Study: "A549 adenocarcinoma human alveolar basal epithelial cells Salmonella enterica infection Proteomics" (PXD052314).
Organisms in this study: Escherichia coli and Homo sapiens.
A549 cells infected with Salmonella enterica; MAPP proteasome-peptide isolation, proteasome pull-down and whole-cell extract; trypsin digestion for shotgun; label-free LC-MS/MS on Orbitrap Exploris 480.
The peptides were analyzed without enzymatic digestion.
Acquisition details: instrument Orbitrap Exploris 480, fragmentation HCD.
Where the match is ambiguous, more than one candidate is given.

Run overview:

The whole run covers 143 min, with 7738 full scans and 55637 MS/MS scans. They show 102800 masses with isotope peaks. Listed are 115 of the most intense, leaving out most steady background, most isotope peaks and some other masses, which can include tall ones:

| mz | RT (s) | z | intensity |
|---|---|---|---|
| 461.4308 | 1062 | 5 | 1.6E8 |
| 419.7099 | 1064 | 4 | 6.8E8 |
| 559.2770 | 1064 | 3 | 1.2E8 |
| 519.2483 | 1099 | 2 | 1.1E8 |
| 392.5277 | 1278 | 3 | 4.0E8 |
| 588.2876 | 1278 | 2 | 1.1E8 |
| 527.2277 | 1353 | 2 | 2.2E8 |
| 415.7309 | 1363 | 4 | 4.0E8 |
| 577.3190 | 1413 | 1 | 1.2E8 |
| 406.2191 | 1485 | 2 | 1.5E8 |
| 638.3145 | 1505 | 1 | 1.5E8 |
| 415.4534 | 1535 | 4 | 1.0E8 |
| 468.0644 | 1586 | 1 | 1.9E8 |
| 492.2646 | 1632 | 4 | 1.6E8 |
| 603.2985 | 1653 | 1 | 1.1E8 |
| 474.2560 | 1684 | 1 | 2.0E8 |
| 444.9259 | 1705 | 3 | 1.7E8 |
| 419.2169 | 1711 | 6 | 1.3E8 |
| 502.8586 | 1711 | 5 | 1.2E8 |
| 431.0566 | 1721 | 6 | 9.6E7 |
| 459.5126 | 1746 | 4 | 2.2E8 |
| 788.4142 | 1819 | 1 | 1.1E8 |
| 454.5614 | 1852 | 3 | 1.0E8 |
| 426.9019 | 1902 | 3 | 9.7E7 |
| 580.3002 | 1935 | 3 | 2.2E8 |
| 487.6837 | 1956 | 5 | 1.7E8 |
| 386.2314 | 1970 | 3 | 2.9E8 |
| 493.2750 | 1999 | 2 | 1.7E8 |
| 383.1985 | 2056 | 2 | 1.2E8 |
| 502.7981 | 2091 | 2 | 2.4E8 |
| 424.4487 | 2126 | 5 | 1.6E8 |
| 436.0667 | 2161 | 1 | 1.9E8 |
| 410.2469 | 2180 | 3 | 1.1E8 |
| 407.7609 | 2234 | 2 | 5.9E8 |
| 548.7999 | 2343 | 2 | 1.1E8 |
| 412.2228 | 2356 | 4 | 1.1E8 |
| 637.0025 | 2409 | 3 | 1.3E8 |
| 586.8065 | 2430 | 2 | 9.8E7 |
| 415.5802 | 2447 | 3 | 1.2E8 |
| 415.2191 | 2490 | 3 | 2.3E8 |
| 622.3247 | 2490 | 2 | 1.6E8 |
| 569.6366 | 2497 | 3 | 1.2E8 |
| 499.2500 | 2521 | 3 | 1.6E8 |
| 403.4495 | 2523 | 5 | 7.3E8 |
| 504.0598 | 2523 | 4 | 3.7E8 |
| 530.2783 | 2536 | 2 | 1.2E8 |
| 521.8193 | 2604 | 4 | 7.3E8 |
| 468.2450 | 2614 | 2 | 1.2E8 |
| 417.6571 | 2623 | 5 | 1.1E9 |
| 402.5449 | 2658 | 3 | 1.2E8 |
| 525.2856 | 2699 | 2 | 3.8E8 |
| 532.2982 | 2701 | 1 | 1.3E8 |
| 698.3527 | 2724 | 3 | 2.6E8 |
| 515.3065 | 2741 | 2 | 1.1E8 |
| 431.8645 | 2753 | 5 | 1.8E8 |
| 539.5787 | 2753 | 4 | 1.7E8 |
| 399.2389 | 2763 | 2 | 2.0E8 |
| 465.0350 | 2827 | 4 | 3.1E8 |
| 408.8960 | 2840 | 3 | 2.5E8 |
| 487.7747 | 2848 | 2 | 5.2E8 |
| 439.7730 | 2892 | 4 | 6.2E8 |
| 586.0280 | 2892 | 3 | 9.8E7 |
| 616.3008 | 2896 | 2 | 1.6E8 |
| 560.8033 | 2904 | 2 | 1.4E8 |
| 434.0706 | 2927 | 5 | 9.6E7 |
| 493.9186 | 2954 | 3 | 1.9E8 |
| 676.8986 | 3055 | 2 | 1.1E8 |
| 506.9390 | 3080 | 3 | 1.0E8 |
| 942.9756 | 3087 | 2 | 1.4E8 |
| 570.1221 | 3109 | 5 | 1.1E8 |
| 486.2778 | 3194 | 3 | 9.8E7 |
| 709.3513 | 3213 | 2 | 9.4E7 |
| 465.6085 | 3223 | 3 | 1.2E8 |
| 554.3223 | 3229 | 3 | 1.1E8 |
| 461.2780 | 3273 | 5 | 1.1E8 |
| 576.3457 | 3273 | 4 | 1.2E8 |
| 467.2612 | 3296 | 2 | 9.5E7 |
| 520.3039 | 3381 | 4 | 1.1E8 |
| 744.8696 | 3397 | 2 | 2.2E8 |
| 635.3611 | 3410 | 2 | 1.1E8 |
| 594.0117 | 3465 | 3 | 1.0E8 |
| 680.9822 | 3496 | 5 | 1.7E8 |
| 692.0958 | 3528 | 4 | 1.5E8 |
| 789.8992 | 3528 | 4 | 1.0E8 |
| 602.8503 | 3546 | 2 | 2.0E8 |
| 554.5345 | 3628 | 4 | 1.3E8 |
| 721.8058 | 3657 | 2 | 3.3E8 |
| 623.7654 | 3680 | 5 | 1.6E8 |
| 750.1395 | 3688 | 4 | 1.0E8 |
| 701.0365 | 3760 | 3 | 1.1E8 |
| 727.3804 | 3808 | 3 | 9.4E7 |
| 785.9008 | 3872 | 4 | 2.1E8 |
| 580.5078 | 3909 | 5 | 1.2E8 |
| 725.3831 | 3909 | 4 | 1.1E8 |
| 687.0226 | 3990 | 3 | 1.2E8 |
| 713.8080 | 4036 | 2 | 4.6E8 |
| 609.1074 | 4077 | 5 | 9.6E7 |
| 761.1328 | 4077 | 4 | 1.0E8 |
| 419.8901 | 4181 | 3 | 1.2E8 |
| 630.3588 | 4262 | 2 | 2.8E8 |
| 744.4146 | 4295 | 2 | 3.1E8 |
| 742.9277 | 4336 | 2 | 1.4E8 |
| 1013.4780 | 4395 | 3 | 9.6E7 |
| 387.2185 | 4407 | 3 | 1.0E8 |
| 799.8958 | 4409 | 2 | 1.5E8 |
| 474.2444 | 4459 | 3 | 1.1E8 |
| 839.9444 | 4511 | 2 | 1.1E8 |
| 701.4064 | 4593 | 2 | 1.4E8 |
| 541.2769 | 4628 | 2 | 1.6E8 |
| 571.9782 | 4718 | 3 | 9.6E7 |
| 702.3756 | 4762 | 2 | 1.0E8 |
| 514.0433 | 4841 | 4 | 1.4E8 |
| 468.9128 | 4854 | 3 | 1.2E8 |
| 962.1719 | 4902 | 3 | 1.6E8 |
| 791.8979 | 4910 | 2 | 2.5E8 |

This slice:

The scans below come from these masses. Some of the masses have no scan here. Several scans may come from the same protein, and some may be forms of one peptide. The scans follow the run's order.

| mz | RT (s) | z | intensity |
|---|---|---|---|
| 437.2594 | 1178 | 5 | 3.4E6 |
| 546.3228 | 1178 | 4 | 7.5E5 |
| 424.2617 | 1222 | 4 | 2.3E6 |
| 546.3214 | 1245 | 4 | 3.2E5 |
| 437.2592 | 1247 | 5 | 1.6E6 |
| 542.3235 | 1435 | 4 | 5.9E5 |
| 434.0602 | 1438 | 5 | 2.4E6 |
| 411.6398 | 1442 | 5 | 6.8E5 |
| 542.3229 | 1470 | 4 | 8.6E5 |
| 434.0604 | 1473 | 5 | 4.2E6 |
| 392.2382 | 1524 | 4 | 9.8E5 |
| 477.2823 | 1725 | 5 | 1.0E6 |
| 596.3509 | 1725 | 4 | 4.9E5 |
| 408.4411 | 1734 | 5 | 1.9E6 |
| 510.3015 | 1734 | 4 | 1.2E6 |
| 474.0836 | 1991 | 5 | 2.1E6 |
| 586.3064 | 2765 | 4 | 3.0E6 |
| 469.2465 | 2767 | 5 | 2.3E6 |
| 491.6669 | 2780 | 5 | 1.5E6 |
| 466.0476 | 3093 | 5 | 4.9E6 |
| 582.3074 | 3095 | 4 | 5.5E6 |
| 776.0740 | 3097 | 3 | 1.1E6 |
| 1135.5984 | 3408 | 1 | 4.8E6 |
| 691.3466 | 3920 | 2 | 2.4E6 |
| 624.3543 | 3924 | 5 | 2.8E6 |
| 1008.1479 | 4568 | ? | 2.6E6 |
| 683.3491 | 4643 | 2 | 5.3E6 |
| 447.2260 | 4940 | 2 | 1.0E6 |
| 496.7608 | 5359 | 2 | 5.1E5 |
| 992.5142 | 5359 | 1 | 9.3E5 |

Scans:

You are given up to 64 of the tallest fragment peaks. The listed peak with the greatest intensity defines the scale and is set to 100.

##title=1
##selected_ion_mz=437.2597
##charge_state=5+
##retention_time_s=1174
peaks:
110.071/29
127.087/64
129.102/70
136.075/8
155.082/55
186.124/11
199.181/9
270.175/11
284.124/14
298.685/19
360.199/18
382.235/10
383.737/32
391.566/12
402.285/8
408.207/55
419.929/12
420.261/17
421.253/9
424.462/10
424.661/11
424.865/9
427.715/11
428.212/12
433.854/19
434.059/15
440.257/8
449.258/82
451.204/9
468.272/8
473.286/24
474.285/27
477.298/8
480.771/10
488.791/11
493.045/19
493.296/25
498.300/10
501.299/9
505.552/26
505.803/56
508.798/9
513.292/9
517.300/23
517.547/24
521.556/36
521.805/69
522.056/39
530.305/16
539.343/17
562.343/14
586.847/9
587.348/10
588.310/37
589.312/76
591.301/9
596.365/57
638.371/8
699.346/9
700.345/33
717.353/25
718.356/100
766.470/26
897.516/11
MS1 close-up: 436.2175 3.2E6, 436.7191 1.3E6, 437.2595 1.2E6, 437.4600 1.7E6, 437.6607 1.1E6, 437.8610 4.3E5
Leading candidate: VNKM[Oxidation]KKEGKLIMGIGHRVK (90%)
Source protein: ATP-citrate synthase (ACLY, P53396)
Ions assigned:
* 449.258 = y8++
* 129.102 = y1-H2O
* 596.365 = y5
* 505.803 = y9++
* 383.737 = y7++
* 110.071 = H immonium
* 766.470 = y7
* 433.854 = precursor-NH3^5
* 298.685 = y5++
* 539.343 = y4
* 530.305 = b9++
* 434.059 = precursor-NH3^5 isotope
* 562.343 = y10++
* 391.566 = b10+++
* 270.175 = y4++
* 424.661 = precursor-CH4SO^5 isotope
* 897.516 = y8
* 186.124 = a2
* 424.462 = precursor-CH4SO^5
* 587.348 = b10++ isotope
* 424.865 = precursor-CH4SO^5 2nd isotope
* 586.847 = b10++
* 402.285 = y3

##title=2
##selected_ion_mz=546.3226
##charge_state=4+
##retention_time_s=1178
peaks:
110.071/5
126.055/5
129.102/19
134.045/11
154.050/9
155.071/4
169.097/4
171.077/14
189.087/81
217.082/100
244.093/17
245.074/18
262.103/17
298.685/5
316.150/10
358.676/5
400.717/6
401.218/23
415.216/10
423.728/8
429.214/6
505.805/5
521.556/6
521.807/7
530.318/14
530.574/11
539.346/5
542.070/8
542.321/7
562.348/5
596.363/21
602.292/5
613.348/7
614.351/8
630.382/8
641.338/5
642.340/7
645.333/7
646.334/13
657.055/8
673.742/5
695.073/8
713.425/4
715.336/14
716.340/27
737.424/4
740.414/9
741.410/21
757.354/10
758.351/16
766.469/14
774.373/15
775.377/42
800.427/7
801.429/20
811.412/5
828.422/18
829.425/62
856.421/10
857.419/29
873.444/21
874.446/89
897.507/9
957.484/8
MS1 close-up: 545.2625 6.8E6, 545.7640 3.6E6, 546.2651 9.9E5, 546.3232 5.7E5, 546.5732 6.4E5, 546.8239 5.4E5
The same neutral mass as scan 1, at another charge and at about the same time. The peaks in common include scan 1's y4, y5, y5++, y7, y8, y9++ and y10++.
Leading candidate: VNKM[Oxidation]KKEGKLIMGIGHRVK (90%)
Source protein: ATP-citrate synthase (ACLY, P53396)
Ions assigned:
* 596.363 = y5
* 129.102 = y1-H2O
* 766.469 = y7
* 897.507 = y8
* 695.073 = y18+++
* 657.055 = y17+++
* 542.070 = precursor-NH3++++
* 614.351 = y16+++
* 521.807 = y18++++ isotope
* 542.321 = precursor-NH3++++ isotope
* 521.556 = y18++++
* 505.805 = y9++
* 539.346 = y4
* 298.685 = y5++
* 562.348 = y10++
* 110.071 = H immonium
* 737.424 = b13++
Further peaks fit a co-eluting peptide: SEVERNLQD, 2+, precursor 545.26. Ions: y1 134.045, b2 217.082, y2 262.103, b3 316.150, y5 645.333, b6 715.336, y6 774.373, b7 828.422, y7 873.444

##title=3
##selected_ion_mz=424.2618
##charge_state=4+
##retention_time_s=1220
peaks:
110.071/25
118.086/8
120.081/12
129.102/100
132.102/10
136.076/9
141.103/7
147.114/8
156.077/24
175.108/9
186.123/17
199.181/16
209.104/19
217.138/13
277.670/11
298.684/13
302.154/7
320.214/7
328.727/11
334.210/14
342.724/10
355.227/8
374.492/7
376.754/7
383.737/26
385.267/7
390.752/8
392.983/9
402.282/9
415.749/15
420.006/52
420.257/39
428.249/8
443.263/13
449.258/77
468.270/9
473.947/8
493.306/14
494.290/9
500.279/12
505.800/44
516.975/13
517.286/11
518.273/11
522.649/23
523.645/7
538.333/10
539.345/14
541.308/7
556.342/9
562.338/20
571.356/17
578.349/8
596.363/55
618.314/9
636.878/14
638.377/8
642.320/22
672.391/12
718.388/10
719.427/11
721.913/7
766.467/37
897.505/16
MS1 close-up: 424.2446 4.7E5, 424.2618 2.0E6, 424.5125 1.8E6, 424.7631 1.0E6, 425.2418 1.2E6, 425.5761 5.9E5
Against scan 2, this peptide measures about 488.24 Da lighter. Recurring here: that scan's y4, y5, y5++, y7, y8, y9++ and y10++.
Leading candidate: KKEGKLIMGIGHRVK (99%)
Source protein: ATP-citrate synthase (ACLY, P53396)
Ions assigned:
* 129.102 = b2++
* 449.258 = y8++
* 596.363 = y5
* 420.006 = precursor-NH3++++
* 505.800 = y9++
* 420.257 = precursor-NH3++++ isotope
* 766.467 = y7
* 383.737 = y7++
* 110.071 = H immonium
* 522.649 = y14+++
* 562.338 = y10++
* 186.123 = GK internal
* 571.356 = b5
* 897.505 = y8
* 334.210 = b6-NH3++
* 539.345 = y4
* 298.684 = y5++
* 443.263 = b4
* 719.427 = y13++
* 277.670 = b5-NH3++
* 342.724 = b6++
* 402.282 = y3
* 355.227 = y6++
* 428.249 = EGKL internal
* 390.752 = b7-NH3++
* 147.114 = y1
* 578.349 = b11++
* 302.154 = IMG internal

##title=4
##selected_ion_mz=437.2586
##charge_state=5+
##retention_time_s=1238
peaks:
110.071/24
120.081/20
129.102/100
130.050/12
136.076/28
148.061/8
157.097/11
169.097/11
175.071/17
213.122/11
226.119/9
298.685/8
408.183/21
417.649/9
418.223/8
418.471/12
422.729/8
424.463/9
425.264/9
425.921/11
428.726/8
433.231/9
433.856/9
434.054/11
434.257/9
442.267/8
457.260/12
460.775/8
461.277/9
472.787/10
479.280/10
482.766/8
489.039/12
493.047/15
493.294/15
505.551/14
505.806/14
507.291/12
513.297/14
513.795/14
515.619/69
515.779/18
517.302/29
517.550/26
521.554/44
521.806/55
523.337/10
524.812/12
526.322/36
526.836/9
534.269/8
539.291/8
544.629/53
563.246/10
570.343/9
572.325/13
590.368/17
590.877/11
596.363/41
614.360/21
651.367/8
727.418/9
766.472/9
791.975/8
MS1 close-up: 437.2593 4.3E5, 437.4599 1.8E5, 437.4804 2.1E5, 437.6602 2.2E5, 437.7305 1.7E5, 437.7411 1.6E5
Same neutral mass as scan 2, at another charge. A modification may sit on another residue here, which would move the fragments between the two sites. Shared peaks include that scan's y5, y5++, y7 and y16+++.
Leading candidate: VNKMKKEGKLIM[Oxidation]GIGHRVK (90%)
Source protein: ATP-citrate synthase (ACLY, P53396)
Ions assigned:
* 129.102 = y1-H2O
* 596.363 = y5
* 110.071 = H immonium
* 614.360 = y16+++
* 513.795 = y9++
* 513.297 = b9-H2O++
* 457.260 = y8++
* 434.054 = precursor-NH3^5 isotope
* 434.257 = precursor-NH3^5 2nd isotope
* 433.856 = precursor-NH3^5
* 424.463 = precursor-CH4SO^5
* 570.343 = y10++
* 727.418 = y13++
* 766.472 = y7
* 442.267 = y12+++
* 298.685 = y5++

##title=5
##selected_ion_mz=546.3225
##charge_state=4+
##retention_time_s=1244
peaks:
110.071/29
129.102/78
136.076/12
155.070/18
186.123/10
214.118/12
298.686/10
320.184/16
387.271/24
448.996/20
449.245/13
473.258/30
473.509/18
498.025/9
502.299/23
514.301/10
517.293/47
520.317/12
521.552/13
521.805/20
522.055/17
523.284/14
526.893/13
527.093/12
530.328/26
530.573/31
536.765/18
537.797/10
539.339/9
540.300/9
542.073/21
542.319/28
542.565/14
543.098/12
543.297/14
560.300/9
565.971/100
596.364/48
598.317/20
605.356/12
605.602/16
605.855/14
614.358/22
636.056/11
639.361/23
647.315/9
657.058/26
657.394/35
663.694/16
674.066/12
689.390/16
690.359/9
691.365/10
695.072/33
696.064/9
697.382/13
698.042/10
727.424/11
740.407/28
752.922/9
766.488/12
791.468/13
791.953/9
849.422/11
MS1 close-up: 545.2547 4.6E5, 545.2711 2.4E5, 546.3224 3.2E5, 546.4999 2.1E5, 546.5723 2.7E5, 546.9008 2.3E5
Same precursor as scan 2. A modification may sit on another residue here, which would move the fragments between the two sites. Recurring here: that scan's y4, y5, y5++, y16+++, y17+++, y18+++ and y18++++.
Leading candidate: VNKMKKEGKLIM[Oxidation]GIGHRVK (90%)
Source protein: ATP-citrate synthase (ACLY, P53396)
Ions assigned:
* 129.102 = y1-H2O
* 596.364 = y5
* 657.394 = y17+++ isotope
* 695.072 = y18+++
* 473.258 = b4
* 110.071 = H immonium
* 542.319 = precursor-NH3++++ isotope
* 657.058 = y17+++
* 614.358 = y16+++
* 542.073 = precursor-NH3++++
* 521.805 = y18++++ isotope
* 522.055 = y18++++ 2nd isotope
* 542.565 = precursor-NH3++++ 2nd isotope
* 791.468 = y14++
* 521.552 = y18++++
* 214.118 = b2
* 727.424 = y13++
* 298.686 = y5++
* 186.123 = a2
* 539.339 = y4
Further peaks fit a co-eluting peptide: GRSRSAQEPARKKQDPPVTHDLRV, 5+, precursor 546.50. Ions: y3 387.271, y4 502.299, y5 639.361, y6 740.407

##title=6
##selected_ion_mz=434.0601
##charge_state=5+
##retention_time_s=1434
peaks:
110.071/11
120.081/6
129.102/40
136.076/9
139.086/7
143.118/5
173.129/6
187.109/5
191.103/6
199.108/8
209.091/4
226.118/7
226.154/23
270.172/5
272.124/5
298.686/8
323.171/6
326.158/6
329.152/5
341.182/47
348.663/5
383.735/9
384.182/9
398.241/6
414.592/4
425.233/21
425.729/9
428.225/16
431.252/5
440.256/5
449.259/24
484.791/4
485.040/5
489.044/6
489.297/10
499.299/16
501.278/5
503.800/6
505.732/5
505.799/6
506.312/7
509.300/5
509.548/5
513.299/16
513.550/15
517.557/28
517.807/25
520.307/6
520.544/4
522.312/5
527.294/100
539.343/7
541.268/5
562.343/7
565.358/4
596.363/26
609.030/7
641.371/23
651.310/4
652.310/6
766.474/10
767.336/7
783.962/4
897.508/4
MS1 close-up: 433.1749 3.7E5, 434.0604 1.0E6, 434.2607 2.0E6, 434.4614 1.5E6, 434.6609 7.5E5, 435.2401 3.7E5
Compared with scan 4, the neutral mass is about 15.99 Da lighter. Shared peaks include scan 4's y5, y5++ and y7. Shifted by that mass, divided by the ion's charge: that scan's y8++ to 449.259, y9++ to 505.799, y10++ to 562.343, y16+++ to 609.030.
Leading candidate: VNKMKKEGKLIMGIGHRVK (90%)
Source protein: ATP-citrate synthase (ACLY, P53396)
Ions assigned:
* 129.102 = y1-H2O
* 596.363 = y5
* 449.259 = y8++
* 513.299 = b9-H2O++
* 110.071 = H immonium
* 766.474 = y7
* 383.735 = y7++
* 298.686 = y5++
* 609.030 = y16+++
* 539.343 = y4
* 562.343 = y10++
* 505.799 = y9++
* 522.312 = b9++
* 270.172 = y4++
* 897.508 = y8

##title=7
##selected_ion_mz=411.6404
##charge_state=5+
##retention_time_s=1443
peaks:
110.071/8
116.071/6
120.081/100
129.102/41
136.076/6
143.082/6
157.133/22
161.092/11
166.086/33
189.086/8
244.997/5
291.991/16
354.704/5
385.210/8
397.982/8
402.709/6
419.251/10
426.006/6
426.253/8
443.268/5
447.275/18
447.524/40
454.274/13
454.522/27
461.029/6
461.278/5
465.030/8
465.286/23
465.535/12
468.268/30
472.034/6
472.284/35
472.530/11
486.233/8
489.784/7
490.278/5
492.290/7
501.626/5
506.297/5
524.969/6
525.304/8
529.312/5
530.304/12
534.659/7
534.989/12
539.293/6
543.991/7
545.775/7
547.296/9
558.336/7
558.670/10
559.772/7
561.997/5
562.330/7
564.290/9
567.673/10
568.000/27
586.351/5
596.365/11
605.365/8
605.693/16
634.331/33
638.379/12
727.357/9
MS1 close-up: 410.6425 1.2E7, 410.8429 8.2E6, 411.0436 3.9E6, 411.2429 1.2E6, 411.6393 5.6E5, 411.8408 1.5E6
Leading candidate: VNKM[Oxidation]KKEGKLIMGIGHRV (50%) or VNKMKKEGKLIM[Oxidation]GIGHRV (10%)
Positional isomers that this scan does not fully resolve.
Source protein: ATP-citrate synthase (ACLY, P53396), if the peptide is right
Ions assigned under the best match:
* 468.268 = y4
* 530.304 = b9++
* 638.379 = y6
* 385.210 = y7++
* 110.071 = H immonium
* 489.784 = y9-NH3++

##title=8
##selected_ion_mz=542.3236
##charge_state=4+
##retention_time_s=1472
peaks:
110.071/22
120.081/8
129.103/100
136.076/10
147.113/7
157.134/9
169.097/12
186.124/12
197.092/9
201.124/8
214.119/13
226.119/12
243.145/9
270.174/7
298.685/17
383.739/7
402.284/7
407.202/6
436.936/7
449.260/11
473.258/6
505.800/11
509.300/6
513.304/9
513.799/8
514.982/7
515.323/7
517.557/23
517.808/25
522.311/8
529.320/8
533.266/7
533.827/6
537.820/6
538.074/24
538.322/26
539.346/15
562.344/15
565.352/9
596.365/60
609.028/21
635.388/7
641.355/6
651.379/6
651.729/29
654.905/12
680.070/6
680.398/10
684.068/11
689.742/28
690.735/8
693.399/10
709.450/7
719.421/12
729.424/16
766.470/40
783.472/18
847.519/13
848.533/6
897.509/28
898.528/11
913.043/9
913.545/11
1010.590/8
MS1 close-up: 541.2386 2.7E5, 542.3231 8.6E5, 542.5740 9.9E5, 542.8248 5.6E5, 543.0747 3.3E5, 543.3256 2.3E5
The same neutral mass as scan 6, in a different charge state. Shared peaks include scan 6's y5++, y7, y7++, y8, y8++, y9++, y10++ and y16+++.
Leading candidate: VNKMKKEGKLIMGIGHRVK (99%)
Source protein: ATP-citrate synthase (ACLY, P53396)
Ions assigned:
* 129.103 = y1-H2O
* 596.365 = y5
* 766.470 = y7
* 651.729 = y17+++
* 897.509 = y8
* 689.742 = y18+++
* 538.322 = precursor-NH3++++ isotope
* 517.808 = y18++++ isotope
* 538.074 = precursor-NH3++++
* 517.557 = y18++++
* 110.071 = H immonium
* 609.028 = y16+++
* 783.472 = y14++
* 298.685 = y5++
* 729.424 = b13++
* 539.346 = y4
* 562.344 = y10++
* 847.519 = y15++
* 214.119 = b2
* 654.905 = y12++
* 186.124 = a2
* 719.421 = y13++
* 913.545 = y16++ isotope
* 505.800 = y9++
* 449.260 = y8++
* 197.092 = b2-NH3
* 243.145 = NK internal
* 513.304 = b9-H2O++
* 913.043 = y16++
* 565.352 = y15+++
* 513.799 = b9-NH3++
* 1010.590 = y9
* 201.124 = b5+++
* 522.311 = b9++
* 270.174 = y4++
* 709.450 = y6
* 635.388 = b11++
* 436.936 = y12+++
* 147.113 = y1
* 402.284 = y3
* 383.739 = y7++
* 537.820 = precursor-H2O++++
* 473.258 = b4

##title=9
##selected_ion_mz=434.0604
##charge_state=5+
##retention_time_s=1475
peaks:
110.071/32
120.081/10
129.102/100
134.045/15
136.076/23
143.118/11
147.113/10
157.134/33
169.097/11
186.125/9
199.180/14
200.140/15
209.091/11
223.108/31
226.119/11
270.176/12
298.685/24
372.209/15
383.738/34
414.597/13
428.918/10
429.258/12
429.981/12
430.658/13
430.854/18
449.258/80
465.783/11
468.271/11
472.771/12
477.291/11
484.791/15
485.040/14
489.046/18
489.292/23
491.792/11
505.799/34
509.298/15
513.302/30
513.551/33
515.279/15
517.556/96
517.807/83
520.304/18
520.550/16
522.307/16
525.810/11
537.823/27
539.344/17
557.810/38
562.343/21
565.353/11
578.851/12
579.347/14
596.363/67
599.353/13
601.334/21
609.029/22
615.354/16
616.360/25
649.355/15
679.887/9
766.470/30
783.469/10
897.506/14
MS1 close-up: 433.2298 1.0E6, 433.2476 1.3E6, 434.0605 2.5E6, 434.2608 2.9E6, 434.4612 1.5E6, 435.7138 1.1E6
Same neutral mass as scan 8, at another charge and at about the same time. The peaks in common include scan 8's y7++, y8, y8++, y9++, y10++, y14++, y15+++ and y16+++.
Leading candidate: VNKMKKEGKLIMGIGHRVK (99%)
Source protein: ATP-citrate synthase (ACLY, P53396)
Ions assigned:
* 129.102 = y1-H2O
* 449.258 = y8++
* 596.363 = y5
* 505.799 = y9++
* 383.738 = y7++
* 110.071 = H immonium
* 513.302 = b9-H2O++
* 766.470 = y7
* 298.685 = y5++
* 609.029 = y16+++
* 562.343 = y10++
* 539.344 = y4
* 522.307 = b9++
* 897.506 = y8
* 430.658 = precursor-NH3^5
* 270.176 = y4++
* 578.851 = b10++
* 565.353 = y15+++
* 147.113 = y1
* 783.469 = y14++
* 186.125 = a2

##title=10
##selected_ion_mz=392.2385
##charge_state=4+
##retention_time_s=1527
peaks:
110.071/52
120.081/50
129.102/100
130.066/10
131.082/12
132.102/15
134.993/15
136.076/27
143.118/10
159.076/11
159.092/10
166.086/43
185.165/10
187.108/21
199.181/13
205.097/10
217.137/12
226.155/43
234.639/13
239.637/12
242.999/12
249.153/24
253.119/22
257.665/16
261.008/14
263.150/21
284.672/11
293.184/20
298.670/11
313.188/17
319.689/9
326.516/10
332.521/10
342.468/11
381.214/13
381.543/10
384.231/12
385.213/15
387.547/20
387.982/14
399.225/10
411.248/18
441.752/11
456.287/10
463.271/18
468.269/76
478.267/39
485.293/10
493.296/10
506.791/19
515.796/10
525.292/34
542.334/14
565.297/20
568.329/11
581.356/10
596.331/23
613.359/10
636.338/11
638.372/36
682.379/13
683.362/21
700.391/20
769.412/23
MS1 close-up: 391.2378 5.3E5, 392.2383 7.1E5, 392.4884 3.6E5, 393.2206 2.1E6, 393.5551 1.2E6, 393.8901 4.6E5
Against scan 3, this peptide measures about 128.09 Da lighter. Shared peaks include scan 3's b2++. Shifted by that mass, divided by the ion's charge: that scan's y4 to 411.248 (y3 here), y5 to 468.269 (y4 here), y5++ to 234.639 (y4++ here), y7 to 638.372 (y6 here), y7++ to 319.689 (y6++ here).
Leading candidate: KKEGKLIMGIGHRV (99%)
Source protein: ATP-citrate synthase (ACLY, P53396)
Ions assigned:
* 129.102 = b2++
* 468.269 = y4
* 110.071 = H immonium
* 638.372 = y6
* 769.412 = y7
* 411.248 = y3
* 385.213 = y7++
* 387.982 = precursor-NH3++++
* 234.639 = y4++
* 441.752 = y8++
* 581.356 = y5
* 493.296 = b9++
* 319.689 = y6++
Further peaks fit a co-eluting peptide: KRWAASPKSF, 3+, precursor 393.22. Ions: y1 166.086, y2 253.119, y3 381.214, y4 478.267, y5 565.297, b5 613.359, y6 636.338, b6 700.391

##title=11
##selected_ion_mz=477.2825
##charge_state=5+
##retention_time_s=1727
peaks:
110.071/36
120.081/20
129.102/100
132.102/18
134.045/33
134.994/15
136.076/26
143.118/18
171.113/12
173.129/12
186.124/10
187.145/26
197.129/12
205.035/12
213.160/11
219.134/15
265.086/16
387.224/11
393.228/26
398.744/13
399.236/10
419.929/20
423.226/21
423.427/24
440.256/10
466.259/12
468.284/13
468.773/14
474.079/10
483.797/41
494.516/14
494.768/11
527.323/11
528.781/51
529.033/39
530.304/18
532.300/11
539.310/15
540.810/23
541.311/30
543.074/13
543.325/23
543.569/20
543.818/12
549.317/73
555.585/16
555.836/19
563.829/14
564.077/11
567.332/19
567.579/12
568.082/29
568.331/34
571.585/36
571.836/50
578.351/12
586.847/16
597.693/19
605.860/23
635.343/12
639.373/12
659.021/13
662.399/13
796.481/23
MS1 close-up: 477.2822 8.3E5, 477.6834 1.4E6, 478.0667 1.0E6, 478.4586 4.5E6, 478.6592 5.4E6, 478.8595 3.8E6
Against scan 1, the neutral mass is about 200.11 Da heavier. The peaks in common include that scan's b9++ and b10++. Shifted by that mass, divided by the ion's charge: that scan's y5 to 796.481 (y7 here), y5++ to 398.744 (y7++ here), y7++ to 483.797 (y9++ here), y8++ to 549.317 (y10++ here), y9++ to 605.860 (y11++ here).
Leading candidate: VNKM[Oxidation]KKEGKLIMGIGHRVKSI (90%)
Source protein: ATP-citrate synthase (ACLY, P53396)
Ions assigned:
* 549.317 = y10++
* 483.797 = y9++
* 110.071 = H immonium
* 796.481 = y7
* 605.860 = y11++
* 132.102 = y1
* 530.304 = b9++
* 586.847 = b10++
* 219.134 = y2
* 398.744 = y7++
* 662.399 = y12++
* 466.259 = b8++
* 186.124 = a2

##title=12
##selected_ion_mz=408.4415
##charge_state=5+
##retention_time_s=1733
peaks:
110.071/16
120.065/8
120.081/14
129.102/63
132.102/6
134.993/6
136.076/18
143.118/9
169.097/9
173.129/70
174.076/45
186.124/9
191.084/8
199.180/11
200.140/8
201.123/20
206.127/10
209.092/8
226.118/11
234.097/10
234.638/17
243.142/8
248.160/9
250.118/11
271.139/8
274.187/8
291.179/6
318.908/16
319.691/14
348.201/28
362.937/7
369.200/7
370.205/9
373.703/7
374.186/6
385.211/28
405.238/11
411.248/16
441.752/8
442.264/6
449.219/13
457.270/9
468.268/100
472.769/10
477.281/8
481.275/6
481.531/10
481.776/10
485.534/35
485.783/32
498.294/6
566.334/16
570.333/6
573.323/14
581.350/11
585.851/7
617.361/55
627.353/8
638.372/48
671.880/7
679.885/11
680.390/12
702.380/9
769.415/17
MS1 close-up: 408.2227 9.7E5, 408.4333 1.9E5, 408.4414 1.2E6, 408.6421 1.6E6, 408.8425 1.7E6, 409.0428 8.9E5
Relative to scan 6, this peptide measures about 128.09 Da lighter. Shifted by that mass, divided by the ion's charge: scan 6's y4 to 411.248 (y3 here), y4++ to 206.127 (y3++ here), y5 to 468.268 (y4 here), y5++ to 234.638 (y4++ here), y7 to 638.372 (y6 here).
Leading candidate: VNKMKKEGKLIMGIGHRV (99%)
Source protein: ATP-citrate synthase (ACLY, P53396)
Ions assigned:
* 468.268 = y4
* 638.372 = y6
* 385.211 = y7++
* 201.123 = b5+++
* 234.638 = y4++
* 769.415 = y7
* 110.071 = H immonium
* 411.248 = y3
* 566.334 = y15+++
* 319.691 = y6++
* 581.350 = y5
* 206.127 = y3++
* 186.124 = a2
* 441.752 = y8++
* 274.187 = y2
* 570.333 = b10-NH3++
* 374.186 = NKM internal
* 291.179 = y5++
* 498.294 = y9++

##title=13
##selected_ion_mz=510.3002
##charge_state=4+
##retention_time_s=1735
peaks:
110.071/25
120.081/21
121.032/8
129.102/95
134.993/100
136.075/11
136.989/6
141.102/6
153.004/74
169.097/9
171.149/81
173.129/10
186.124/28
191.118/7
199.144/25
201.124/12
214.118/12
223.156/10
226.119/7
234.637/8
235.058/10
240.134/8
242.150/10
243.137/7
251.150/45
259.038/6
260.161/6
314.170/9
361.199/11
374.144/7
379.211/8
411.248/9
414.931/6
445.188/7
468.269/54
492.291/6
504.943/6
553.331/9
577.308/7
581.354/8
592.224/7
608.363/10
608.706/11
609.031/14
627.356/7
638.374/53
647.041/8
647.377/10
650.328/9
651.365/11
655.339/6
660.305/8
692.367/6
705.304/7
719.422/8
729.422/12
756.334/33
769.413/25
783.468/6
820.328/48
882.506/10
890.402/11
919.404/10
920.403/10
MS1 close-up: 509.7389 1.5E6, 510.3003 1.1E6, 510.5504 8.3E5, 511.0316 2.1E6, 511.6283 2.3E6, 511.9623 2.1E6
Same neutral mass as scan 12, at another charge and at about the same time. The peaks in common include that scan's b5+++, y3, y4, y4++, y5, y6 and y7.
Leading candidate: VNKMKKEGKLIMGIGHRV (99%)
Source protein: ATP-citrate synthase (ACLY, P53396)
Ions assigned:
* 468.269 = y4
* 638.374 = y6
* 186.124 = a2
* 769.413 = y7
* 110.071 = H immonium
* 609.031 = y16+++
* 729.422 = b13++
* 201.124 = b5+++
* 214.118 = b2
* 647.377 = y17+++ isotope
* 882.506 = y8
* 411.248 = y3
* 581.354 = y5
* 719.422 = y13++
* 234.637 = y4++
* 647.041 = y17+++
* 783.468 = y14++

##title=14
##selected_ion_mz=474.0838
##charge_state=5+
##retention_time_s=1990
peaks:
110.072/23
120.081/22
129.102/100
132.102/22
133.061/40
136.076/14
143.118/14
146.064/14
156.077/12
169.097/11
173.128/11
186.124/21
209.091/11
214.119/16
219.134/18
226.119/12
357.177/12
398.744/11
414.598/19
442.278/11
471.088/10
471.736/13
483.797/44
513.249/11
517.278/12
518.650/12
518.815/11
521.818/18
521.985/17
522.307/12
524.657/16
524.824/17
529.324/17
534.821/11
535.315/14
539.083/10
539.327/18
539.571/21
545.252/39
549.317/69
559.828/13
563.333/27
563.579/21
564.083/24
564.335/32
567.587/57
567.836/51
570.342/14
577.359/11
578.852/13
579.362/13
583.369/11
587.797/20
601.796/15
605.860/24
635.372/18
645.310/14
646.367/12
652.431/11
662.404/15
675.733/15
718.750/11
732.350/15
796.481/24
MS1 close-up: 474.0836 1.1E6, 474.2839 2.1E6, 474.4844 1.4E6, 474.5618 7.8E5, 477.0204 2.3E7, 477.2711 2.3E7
Relative to scan 11, this peptide measures about 15.99 Da lighter. The peaks in common include that scan's y1, y2, y7, y7++, y9++, y10++, y11++ and y12++. Moved by the same mass, divided by the ion's charge: that scan's b9++ to 522.307, b10++ to 578.852.
Leading candidate: VNKMKKEGKLIMGIGHRVKSI (90%)
Source protein: ATP-citrate synthase (ACLY, P53396)
Ions assigned:
* 549.317 = y10++
* 483.797 = y9++
* 605.860 = y11++
* 796.481 = y7
* 110.072 = H immonium
* 132.102 = y1
* 186.124 = a2
* 219.134 = y2
* 214.119 = b2
* 662.404 = y12++
* 675.733 = y18+++
* 578.852 = b10++
* 517.278 = MKKE internal
* 522.307 = b9++
* 398.744 = y7++

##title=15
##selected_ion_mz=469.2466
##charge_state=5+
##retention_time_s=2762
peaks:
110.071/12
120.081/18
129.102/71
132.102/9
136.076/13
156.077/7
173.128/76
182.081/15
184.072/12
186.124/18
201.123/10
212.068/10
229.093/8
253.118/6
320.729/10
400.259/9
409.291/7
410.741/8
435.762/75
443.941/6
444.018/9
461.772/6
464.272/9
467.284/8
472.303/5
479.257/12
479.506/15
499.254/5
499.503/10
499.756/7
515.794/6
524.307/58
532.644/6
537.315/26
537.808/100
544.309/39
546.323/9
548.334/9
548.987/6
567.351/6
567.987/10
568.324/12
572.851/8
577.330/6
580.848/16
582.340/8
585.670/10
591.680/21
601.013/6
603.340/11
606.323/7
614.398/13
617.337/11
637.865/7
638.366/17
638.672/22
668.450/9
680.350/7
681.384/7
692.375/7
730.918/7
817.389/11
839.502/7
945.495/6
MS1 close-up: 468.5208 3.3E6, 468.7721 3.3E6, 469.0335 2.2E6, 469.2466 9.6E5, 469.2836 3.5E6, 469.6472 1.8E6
Leading candidate: SINNPDM[Oxidation]RVQILKDYVRQH (90%)
Source protein: ATP-citrate synthase (ACLY, P53396)
Ions assigned:
* 173.128 = a2
* 638.672 = y15+++
* 136.076 = Y immonium
* 110.071 = H immonium
* 568.324 = y13+++ isotope
* 817.389 = y6
* 201.123 = b2
* 567.987 = y13+++
* 606.323 = y14+++
* 156.077 = y1
* 945.495 = y7
* 577.330 = y9-H2O++

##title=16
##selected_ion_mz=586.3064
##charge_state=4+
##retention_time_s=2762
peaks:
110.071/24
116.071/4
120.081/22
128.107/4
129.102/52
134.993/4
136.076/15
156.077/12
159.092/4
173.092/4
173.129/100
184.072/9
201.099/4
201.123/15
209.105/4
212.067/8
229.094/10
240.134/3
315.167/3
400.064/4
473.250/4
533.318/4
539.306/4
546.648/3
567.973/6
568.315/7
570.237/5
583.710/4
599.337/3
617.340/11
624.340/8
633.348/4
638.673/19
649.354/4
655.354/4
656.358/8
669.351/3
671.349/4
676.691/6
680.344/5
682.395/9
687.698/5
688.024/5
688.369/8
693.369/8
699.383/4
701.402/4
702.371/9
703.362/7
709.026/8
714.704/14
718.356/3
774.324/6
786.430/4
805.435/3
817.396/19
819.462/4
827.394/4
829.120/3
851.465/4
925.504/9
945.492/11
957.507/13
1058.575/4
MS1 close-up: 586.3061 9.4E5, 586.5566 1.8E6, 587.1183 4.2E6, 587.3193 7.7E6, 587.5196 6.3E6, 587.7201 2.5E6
Same neutral mass as scan 15, in a different charge state and at about the same time. Recurring here: that scan's b2, y1, y6, y7 and y15+++.
Leading candidate: SINNPDM[Oxidation]RVQILKDYVRQH (99%)
Source protein: ATP-citrate synthase (ACLY, P53396)
Ions assigned:
* 173.129 = a2
* 110.071 = H immonium
* 817.396 = y6
* 638.673 = y15+++
* 201.123 = b2
* 136.076 = Y immonium
* 714.704 = y17+++
* 957.507 = y15++
* 156.077 = y1
* 945.492 = y7
* 229.094 = NN internal
* 702.371 = y5
* 925.504 = y15-CH4SO++
* 676.691 = y16+++
* 819.462 = y13-CH4SO++
* 1058.575 = y8
* 851.465 = y13++
* 473.250 = y7++
* 201.099 = NN-CO internal
* 539.306 = y4
* 315.167 = b3

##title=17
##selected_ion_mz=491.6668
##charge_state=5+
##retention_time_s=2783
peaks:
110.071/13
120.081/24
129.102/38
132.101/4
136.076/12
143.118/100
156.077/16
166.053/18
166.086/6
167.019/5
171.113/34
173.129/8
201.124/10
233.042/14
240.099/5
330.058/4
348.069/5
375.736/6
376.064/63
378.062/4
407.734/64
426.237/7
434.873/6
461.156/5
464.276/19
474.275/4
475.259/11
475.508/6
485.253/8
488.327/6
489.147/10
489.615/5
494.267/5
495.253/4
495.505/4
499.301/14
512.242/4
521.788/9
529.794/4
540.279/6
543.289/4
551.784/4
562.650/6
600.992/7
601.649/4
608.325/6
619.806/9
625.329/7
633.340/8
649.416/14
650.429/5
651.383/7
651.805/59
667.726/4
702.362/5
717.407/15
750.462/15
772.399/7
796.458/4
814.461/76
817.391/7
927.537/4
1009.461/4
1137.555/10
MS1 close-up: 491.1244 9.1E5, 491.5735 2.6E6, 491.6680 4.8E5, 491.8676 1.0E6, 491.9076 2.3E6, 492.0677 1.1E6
Compared with scan 16, the neutral mass is about 112.10 Da heavier. The peaks in common include scan 16's y1, y5 and y6.
Leading candidate: KSINNPDMRVQILKDYVRQH (90%)
Source protein: ATP-citrate synthase (ACLY, P53396)
Ions assigned:
* 156.077 = y1
* 110.071 = H immonium
* 136.076 = Y immonium
* 633.340 = y15+++
* 817.391 = y6
* 600.992 = y14+++
* 426.237 = b4-NH3
* 562.650 = y13+++
* 540.279 = b5-NH3
* 702.362 = y5
* 529.794 = y8++

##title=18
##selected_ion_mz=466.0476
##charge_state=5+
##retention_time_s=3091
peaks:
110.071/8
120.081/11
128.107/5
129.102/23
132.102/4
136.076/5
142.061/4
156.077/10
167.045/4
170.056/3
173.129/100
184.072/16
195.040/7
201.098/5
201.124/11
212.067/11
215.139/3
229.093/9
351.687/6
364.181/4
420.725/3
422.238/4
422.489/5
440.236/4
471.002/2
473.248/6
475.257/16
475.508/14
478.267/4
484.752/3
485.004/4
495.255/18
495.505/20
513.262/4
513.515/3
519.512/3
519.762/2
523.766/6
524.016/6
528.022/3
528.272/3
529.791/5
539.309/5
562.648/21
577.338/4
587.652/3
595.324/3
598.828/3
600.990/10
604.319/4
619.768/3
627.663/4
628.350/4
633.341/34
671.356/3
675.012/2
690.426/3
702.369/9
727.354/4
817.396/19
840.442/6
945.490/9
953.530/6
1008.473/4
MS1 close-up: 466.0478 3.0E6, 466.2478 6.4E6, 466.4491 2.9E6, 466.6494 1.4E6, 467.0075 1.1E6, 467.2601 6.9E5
Against scan 16, this peptide measures about 15.99 Da lighter. Shared peaks include that scan's b2, y1, y4, y5, y6, y7 and y7++. Moved by the same mass, divided by the ion's charge: that scan's y15+++ to 633.341, y16+++ to 671.356.
Leading candidate: SINNPDMRVQILKDYVRQH (99%)
Source protein: ATP-citrate synthase (ACLY, P53396)
Ions assigned:
* 173.129 = a2
* 633.341 = y15+++
* 562.648 = y13+++
* 817.396 = y6
* 201.124 = b2
* 600.990 = y14+++
* 156.077 = y1
* 702.369 = y5
* 945.490 = y7
* 229.093 = NN internal
* 110.071 = H immonium
* 473.248 = y7++
* 351.687 = y5++
* 529.791 = y8++
* 136.076 = Y immonium
* 201.098 = NN-CO internal
* 539.309 = y4
* 440.236 = y3
* 727.354 = PDMRVQ internal
* 671.356 = y16+++

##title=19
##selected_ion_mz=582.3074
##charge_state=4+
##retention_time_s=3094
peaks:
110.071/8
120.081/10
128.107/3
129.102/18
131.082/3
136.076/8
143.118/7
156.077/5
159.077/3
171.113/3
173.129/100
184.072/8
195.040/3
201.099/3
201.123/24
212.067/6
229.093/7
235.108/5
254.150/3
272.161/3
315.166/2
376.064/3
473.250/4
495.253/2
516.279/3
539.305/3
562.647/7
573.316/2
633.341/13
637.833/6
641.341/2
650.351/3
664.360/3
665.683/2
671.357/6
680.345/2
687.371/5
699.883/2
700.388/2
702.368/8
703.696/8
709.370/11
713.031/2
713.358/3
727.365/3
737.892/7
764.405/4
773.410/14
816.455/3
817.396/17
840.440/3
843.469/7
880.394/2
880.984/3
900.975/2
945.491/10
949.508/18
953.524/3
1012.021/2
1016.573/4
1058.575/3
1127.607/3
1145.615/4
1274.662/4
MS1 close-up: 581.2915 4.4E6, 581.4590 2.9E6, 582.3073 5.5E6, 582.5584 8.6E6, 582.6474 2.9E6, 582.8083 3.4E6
The same neutral mass as scan 18, in a different charge state and at about the same time. Shared peaks include that scan's y4, y5, y6, y7, y7++, y13+++, y15+++ and y16+++.
Leading candidate: SINNPDMRVQILKDYVRQH (99%)
Source protein: ATP-citrate synthase (ACLY, P53396)
Ions assigned:
* 173.129 = a2
* 201.123 = b2
* 949.508 = y15++
* 817.396 = y6
* 633.341 = y15+++
* 709.370 = y17+++
* 945.491 = y7
* 136.076 = Y immonium
* 702.368 = y5
* 110.071 = H immonium
* 229.093 = NN internal
* 843.469 = y13++
* 562.647 = y13+++
* 671.357 = y16+++
* 156.077 = y1
* 473.250 = y7++
* 1058.575 = y8
* 539.305 = y4
* 201.099 = NN-CO internal
* 900.975 = y14++
* 315.166 = b3

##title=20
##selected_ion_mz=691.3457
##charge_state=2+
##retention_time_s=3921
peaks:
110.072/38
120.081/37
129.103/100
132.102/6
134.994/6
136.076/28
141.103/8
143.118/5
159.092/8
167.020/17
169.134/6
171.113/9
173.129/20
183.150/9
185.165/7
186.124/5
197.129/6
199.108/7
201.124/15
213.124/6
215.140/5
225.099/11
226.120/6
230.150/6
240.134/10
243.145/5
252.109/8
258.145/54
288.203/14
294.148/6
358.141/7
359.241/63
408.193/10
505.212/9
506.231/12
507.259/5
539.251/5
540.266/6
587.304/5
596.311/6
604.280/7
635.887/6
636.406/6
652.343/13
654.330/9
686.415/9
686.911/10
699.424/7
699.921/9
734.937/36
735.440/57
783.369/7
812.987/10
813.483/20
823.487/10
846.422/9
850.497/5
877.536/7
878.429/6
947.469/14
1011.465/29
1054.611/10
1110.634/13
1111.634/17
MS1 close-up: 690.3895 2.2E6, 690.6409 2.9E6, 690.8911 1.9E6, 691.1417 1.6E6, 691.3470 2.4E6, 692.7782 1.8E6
Leading candidate: SGIIPMEFVNKM[Oxidation] (99%)
Source protein: ATP-citrate synthase (ACLY, P53396)
Ions assigned:
* 258.145 = b3
* 120.081 = F immonium
* 1011.465 = y8
* 947.469 = y8-CH4SO
* 506.231 = y8++
* 240.134 = b3-H2O
* 408.193 = y3
* 654.330 = y5
* 783.369 = y6
* 294.148 = y2
* 230.150 = a3
* 507.259 = y4

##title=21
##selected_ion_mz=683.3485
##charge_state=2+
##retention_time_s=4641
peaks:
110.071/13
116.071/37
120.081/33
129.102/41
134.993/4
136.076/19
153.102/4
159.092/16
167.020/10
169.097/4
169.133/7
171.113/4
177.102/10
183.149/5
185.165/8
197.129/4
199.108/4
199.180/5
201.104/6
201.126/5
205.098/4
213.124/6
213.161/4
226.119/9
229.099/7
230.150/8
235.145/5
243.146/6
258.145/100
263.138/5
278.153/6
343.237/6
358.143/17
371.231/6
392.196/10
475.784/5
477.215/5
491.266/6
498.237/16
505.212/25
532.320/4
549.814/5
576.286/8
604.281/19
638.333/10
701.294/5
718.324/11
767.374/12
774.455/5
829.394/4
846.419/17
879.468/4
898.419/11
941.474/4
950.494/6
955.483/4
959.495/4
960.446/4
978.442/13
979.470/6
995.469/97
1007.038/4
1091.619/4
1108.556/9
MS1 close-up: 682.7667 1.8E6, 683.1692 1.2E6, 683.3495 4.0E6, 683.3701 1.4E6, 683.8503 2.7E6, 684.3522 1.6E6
Against scan 20, the neutral mass is about 15.99 Da lighter. Shared peaks include scan 20's b3. Shifted by that mass: scan 20's y2 to 278.153, y3 to 392.196, y4 to 491.266, y5 to 638.333, y6 to 767.374.
Leading candidate: SGIIPMEFVNKM (99%)
Source protein: ATP-citrate synthase (ACLY, P53396)
Ions assigned:
* 258.145 = b3
* 995.469 = y8
* 120.081 = F immonium
* 505.212 = PMEF internal
* 604.281 = PMEFV internal
* 358.143 = PME internal
* 498.237 = y8++
* 978.442 = y8-NH3
* 767.374 = y6
* 898.419 = y7
* 718.324 = PMEFVN internal
* 392.196 = y3
* 638.333 = y5
* 1108.556 = y9
* 230.150 = a3
* 229.099 = PM internal
* 491.266 = y4
* 243.146 = NK internal
* 278.153 = y2
* 201.104 = PM-CO internal
* 371.231 = b4
* 171.113 = GI internal

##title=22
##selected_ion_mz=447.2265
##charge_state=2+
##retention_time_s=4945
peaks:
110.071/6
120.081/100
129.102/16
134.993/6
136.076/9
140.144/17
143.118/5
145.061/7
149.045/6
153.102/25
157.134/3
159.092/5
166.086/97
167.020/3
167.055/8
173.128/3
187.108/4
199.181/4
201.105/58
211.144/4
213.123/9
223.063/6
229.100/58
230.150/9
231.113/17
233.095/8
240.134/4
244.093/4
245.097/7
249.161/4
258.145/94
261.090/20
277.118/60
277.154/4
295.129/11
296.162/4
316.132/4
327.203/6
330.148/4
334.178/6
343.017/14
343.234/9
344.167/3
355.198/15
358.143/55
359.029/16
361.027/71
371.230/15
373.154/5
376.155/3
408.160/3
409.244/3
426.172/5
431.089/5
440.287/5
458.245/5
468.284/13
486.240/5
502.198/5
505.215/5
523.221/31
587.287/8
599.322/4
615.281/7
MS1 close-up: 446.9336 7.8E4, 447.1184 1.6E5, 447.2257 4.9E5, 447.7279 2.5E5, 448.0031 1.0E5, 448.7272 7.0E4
Relative to scan 21, the neutral mass is about 472.24 Da lighter. Shared peaks include scan 21's b3 and b4. Shifted by that mass: that scan's y5 to 166.086 (y1 here), y6 to 295.129 (y2 here), y7 to 426.172 (y3 here), y8 to 523.221 (y4 here).
Leading candidate: SGIIPMEF (99%)
Source protein: ATP-citrate synthase (ACLY, P53396)
Ions assigned:
* 120.081 = F immonium
* 166.086 = y1
* 258.145 = b3
* 277.118 = y2-H2O
* 201.105 = PM-CO internal
* 229.100 = PM internal
* 358.143 = PME internal
* 523.221 = y4
* 261.090 = ME internal
* 371.230 = b4
* 468.284 = b5
* 295.129 = y2
* 230.150 = a3
* 343.234 = a4
* 233.095 = ME-CO internal
* 145.061 = b2
* 426.172 = y3
* 505.215 = y4-H2O
* 440.287 = a5
* 599.322 = b6
* 240.134 = b3-H2O
* 211.144 = IP internal
* 408.160 = y3-H2O

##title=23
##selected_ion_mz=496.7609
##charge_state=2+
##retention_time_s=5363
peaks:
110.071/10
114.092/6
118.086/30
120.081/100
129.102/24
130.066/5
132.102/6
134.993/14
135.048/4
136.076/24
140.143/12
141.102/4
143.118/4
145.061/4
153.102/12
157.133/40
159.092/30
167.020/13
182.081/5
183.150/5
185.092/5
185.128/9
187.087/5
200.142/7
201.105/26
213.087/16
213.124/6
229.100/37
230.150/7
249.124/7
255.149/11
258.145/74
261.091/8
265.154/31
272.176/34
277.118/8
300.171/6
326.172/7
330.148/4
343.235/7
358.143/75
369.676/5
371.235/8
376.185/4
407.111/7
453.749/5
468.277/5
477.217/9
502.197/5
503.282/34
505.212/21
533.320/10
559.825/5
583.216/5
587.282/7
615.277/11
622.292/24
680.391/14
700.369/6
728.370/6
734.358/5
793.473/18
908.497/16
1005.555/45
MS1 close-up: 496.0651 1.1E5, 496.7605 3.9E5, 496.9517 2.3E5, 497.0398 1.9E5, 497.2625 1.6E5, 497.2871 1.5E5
Against scan 22, this peptide measures about 99.07 Da heavier. Shared peaks include that scan's b2, b3, b4 and b5. Shifted by that mass: that scan's y1 to 265.154 (y2 here), y4 to 622.292 (y5 here).
Leading candidate: SGIIPMEFV (99%)
Source protein: ATP-citrate synthase (ACLY, P53396)
Ions assigned:
* 120.081 = F immonium
* 358.143 = PME internal
* 258.145 = b3
* 265.154 = y2
* 118.086 = y1
* 622.292 = y5
* 505.212 = PMEF internal
* 371.235 = b4
* 230.150 = a3
* 343.235 = a4
* 700.369 = a7
* 728.370 = b7
* 468.277 = b5
* 376.185 = y3-H2O
* 145.061 = b2

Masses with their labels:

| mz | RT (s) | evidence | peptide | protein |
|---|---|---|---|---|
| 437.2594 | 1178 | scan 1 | VNKM[Oxidation]KKEGKLIMGIGHRVK | ACLY |
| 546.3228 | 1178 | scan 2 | VNKM[Oxidation]KKEGKLIMGIGHRVK | ACLY |
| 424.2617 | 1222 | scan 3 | KKEGKLIMGIGHRVK | ACLY |
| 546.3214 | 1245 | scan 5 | VNKMKKEGKLIM[Oxidation]GIGHRVK | ACLY |
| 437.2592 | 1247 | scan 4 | VNKMKKEGKLIM[Oxidation]GIGHRVK | ACLY |
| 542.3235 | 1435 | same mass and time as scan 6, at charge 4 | VNKMKKEGKLIMGIGHRVK | ACLY |
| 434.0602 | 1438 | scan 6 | VNKMKKEGKLIMGIGHRVK | ACLY |
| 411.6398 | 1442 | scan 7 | VNKM[Oxidation]KKEGKLIMGIGHRV (only a guess) | ACLY, if the peptide is right |
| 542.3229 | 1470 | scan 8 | VNKMKKEGKLIMGIGHRVK | ACLY |
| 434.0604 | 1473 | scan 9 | VNKMKKEGKLIMGIGHRVK | ACLY |
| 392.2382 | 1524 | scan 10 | KKEGKLIMGIGHRV | ACLY |
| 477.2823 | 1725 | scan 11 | VNKM[Oxidation]KKEGKLIMGIGHRVKSI | ACLY |
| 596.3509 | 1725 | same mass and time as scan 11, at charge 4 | VNKM[Oxidation]KKEGKLIMGIGHRVKSI | ACLY |
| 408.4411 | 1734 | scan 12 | VNKMKKEGKLIMGIGHRV | ACLY |
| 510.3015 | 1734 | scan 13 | VNKMKKEGKLIMGIGHRV | ACLY |
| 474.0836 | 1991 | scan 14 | VNKMKKEGKLIMGIGHRVKSI | ACLY |
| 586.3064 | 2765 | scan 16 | SINNPDM[Oxidation]RVQILKDYVRQH | ACLY |
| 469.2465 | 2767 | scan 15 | SINNPDM[Oxidation]RVQILKDYVRQH | ACLY |
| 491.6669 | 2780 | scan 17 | KSINNPDMRVQILKDYVRQH | ACLY |
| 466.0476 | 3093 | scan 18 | SINNPDMRVQILKDYVRQH | ACLY |
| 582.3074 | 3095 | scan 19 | SINNPDMRVQILKDYVRQH | ACLY |
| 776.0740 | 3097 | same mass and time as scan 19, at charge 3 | SINNPDMRVQILKDYVRQH | ACLY |
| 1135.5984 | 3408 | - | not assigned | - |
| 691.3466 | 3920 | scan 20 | SGIIPMEFVNKM[Oxidation] | ACLY |
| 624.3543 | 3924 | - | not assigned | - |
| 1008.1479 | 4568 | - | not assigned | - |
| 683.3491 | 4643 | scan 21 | SGIIPMEFVNKM | ACLY |
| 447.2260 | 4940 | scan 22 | SGIIPMEF | ACLY |
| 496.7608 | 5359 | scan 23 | SGIIPMEFV | ACLY |
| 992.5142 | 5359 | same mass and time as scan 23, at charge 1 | SGIIPMEFV | ACLY |

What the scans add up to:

- Scans 1, 2, 3, 4, 5, 6, 8, 9, 10, 11, 12, 13, 14, 15, 16, 17, 18, 19, 20, 21, 22 and 23: 10 peptides of ATP-citrate synthase (ACLY, P53396). These scans cover residues 952-997 of its 1101 residues. Scan 7 may belong here too.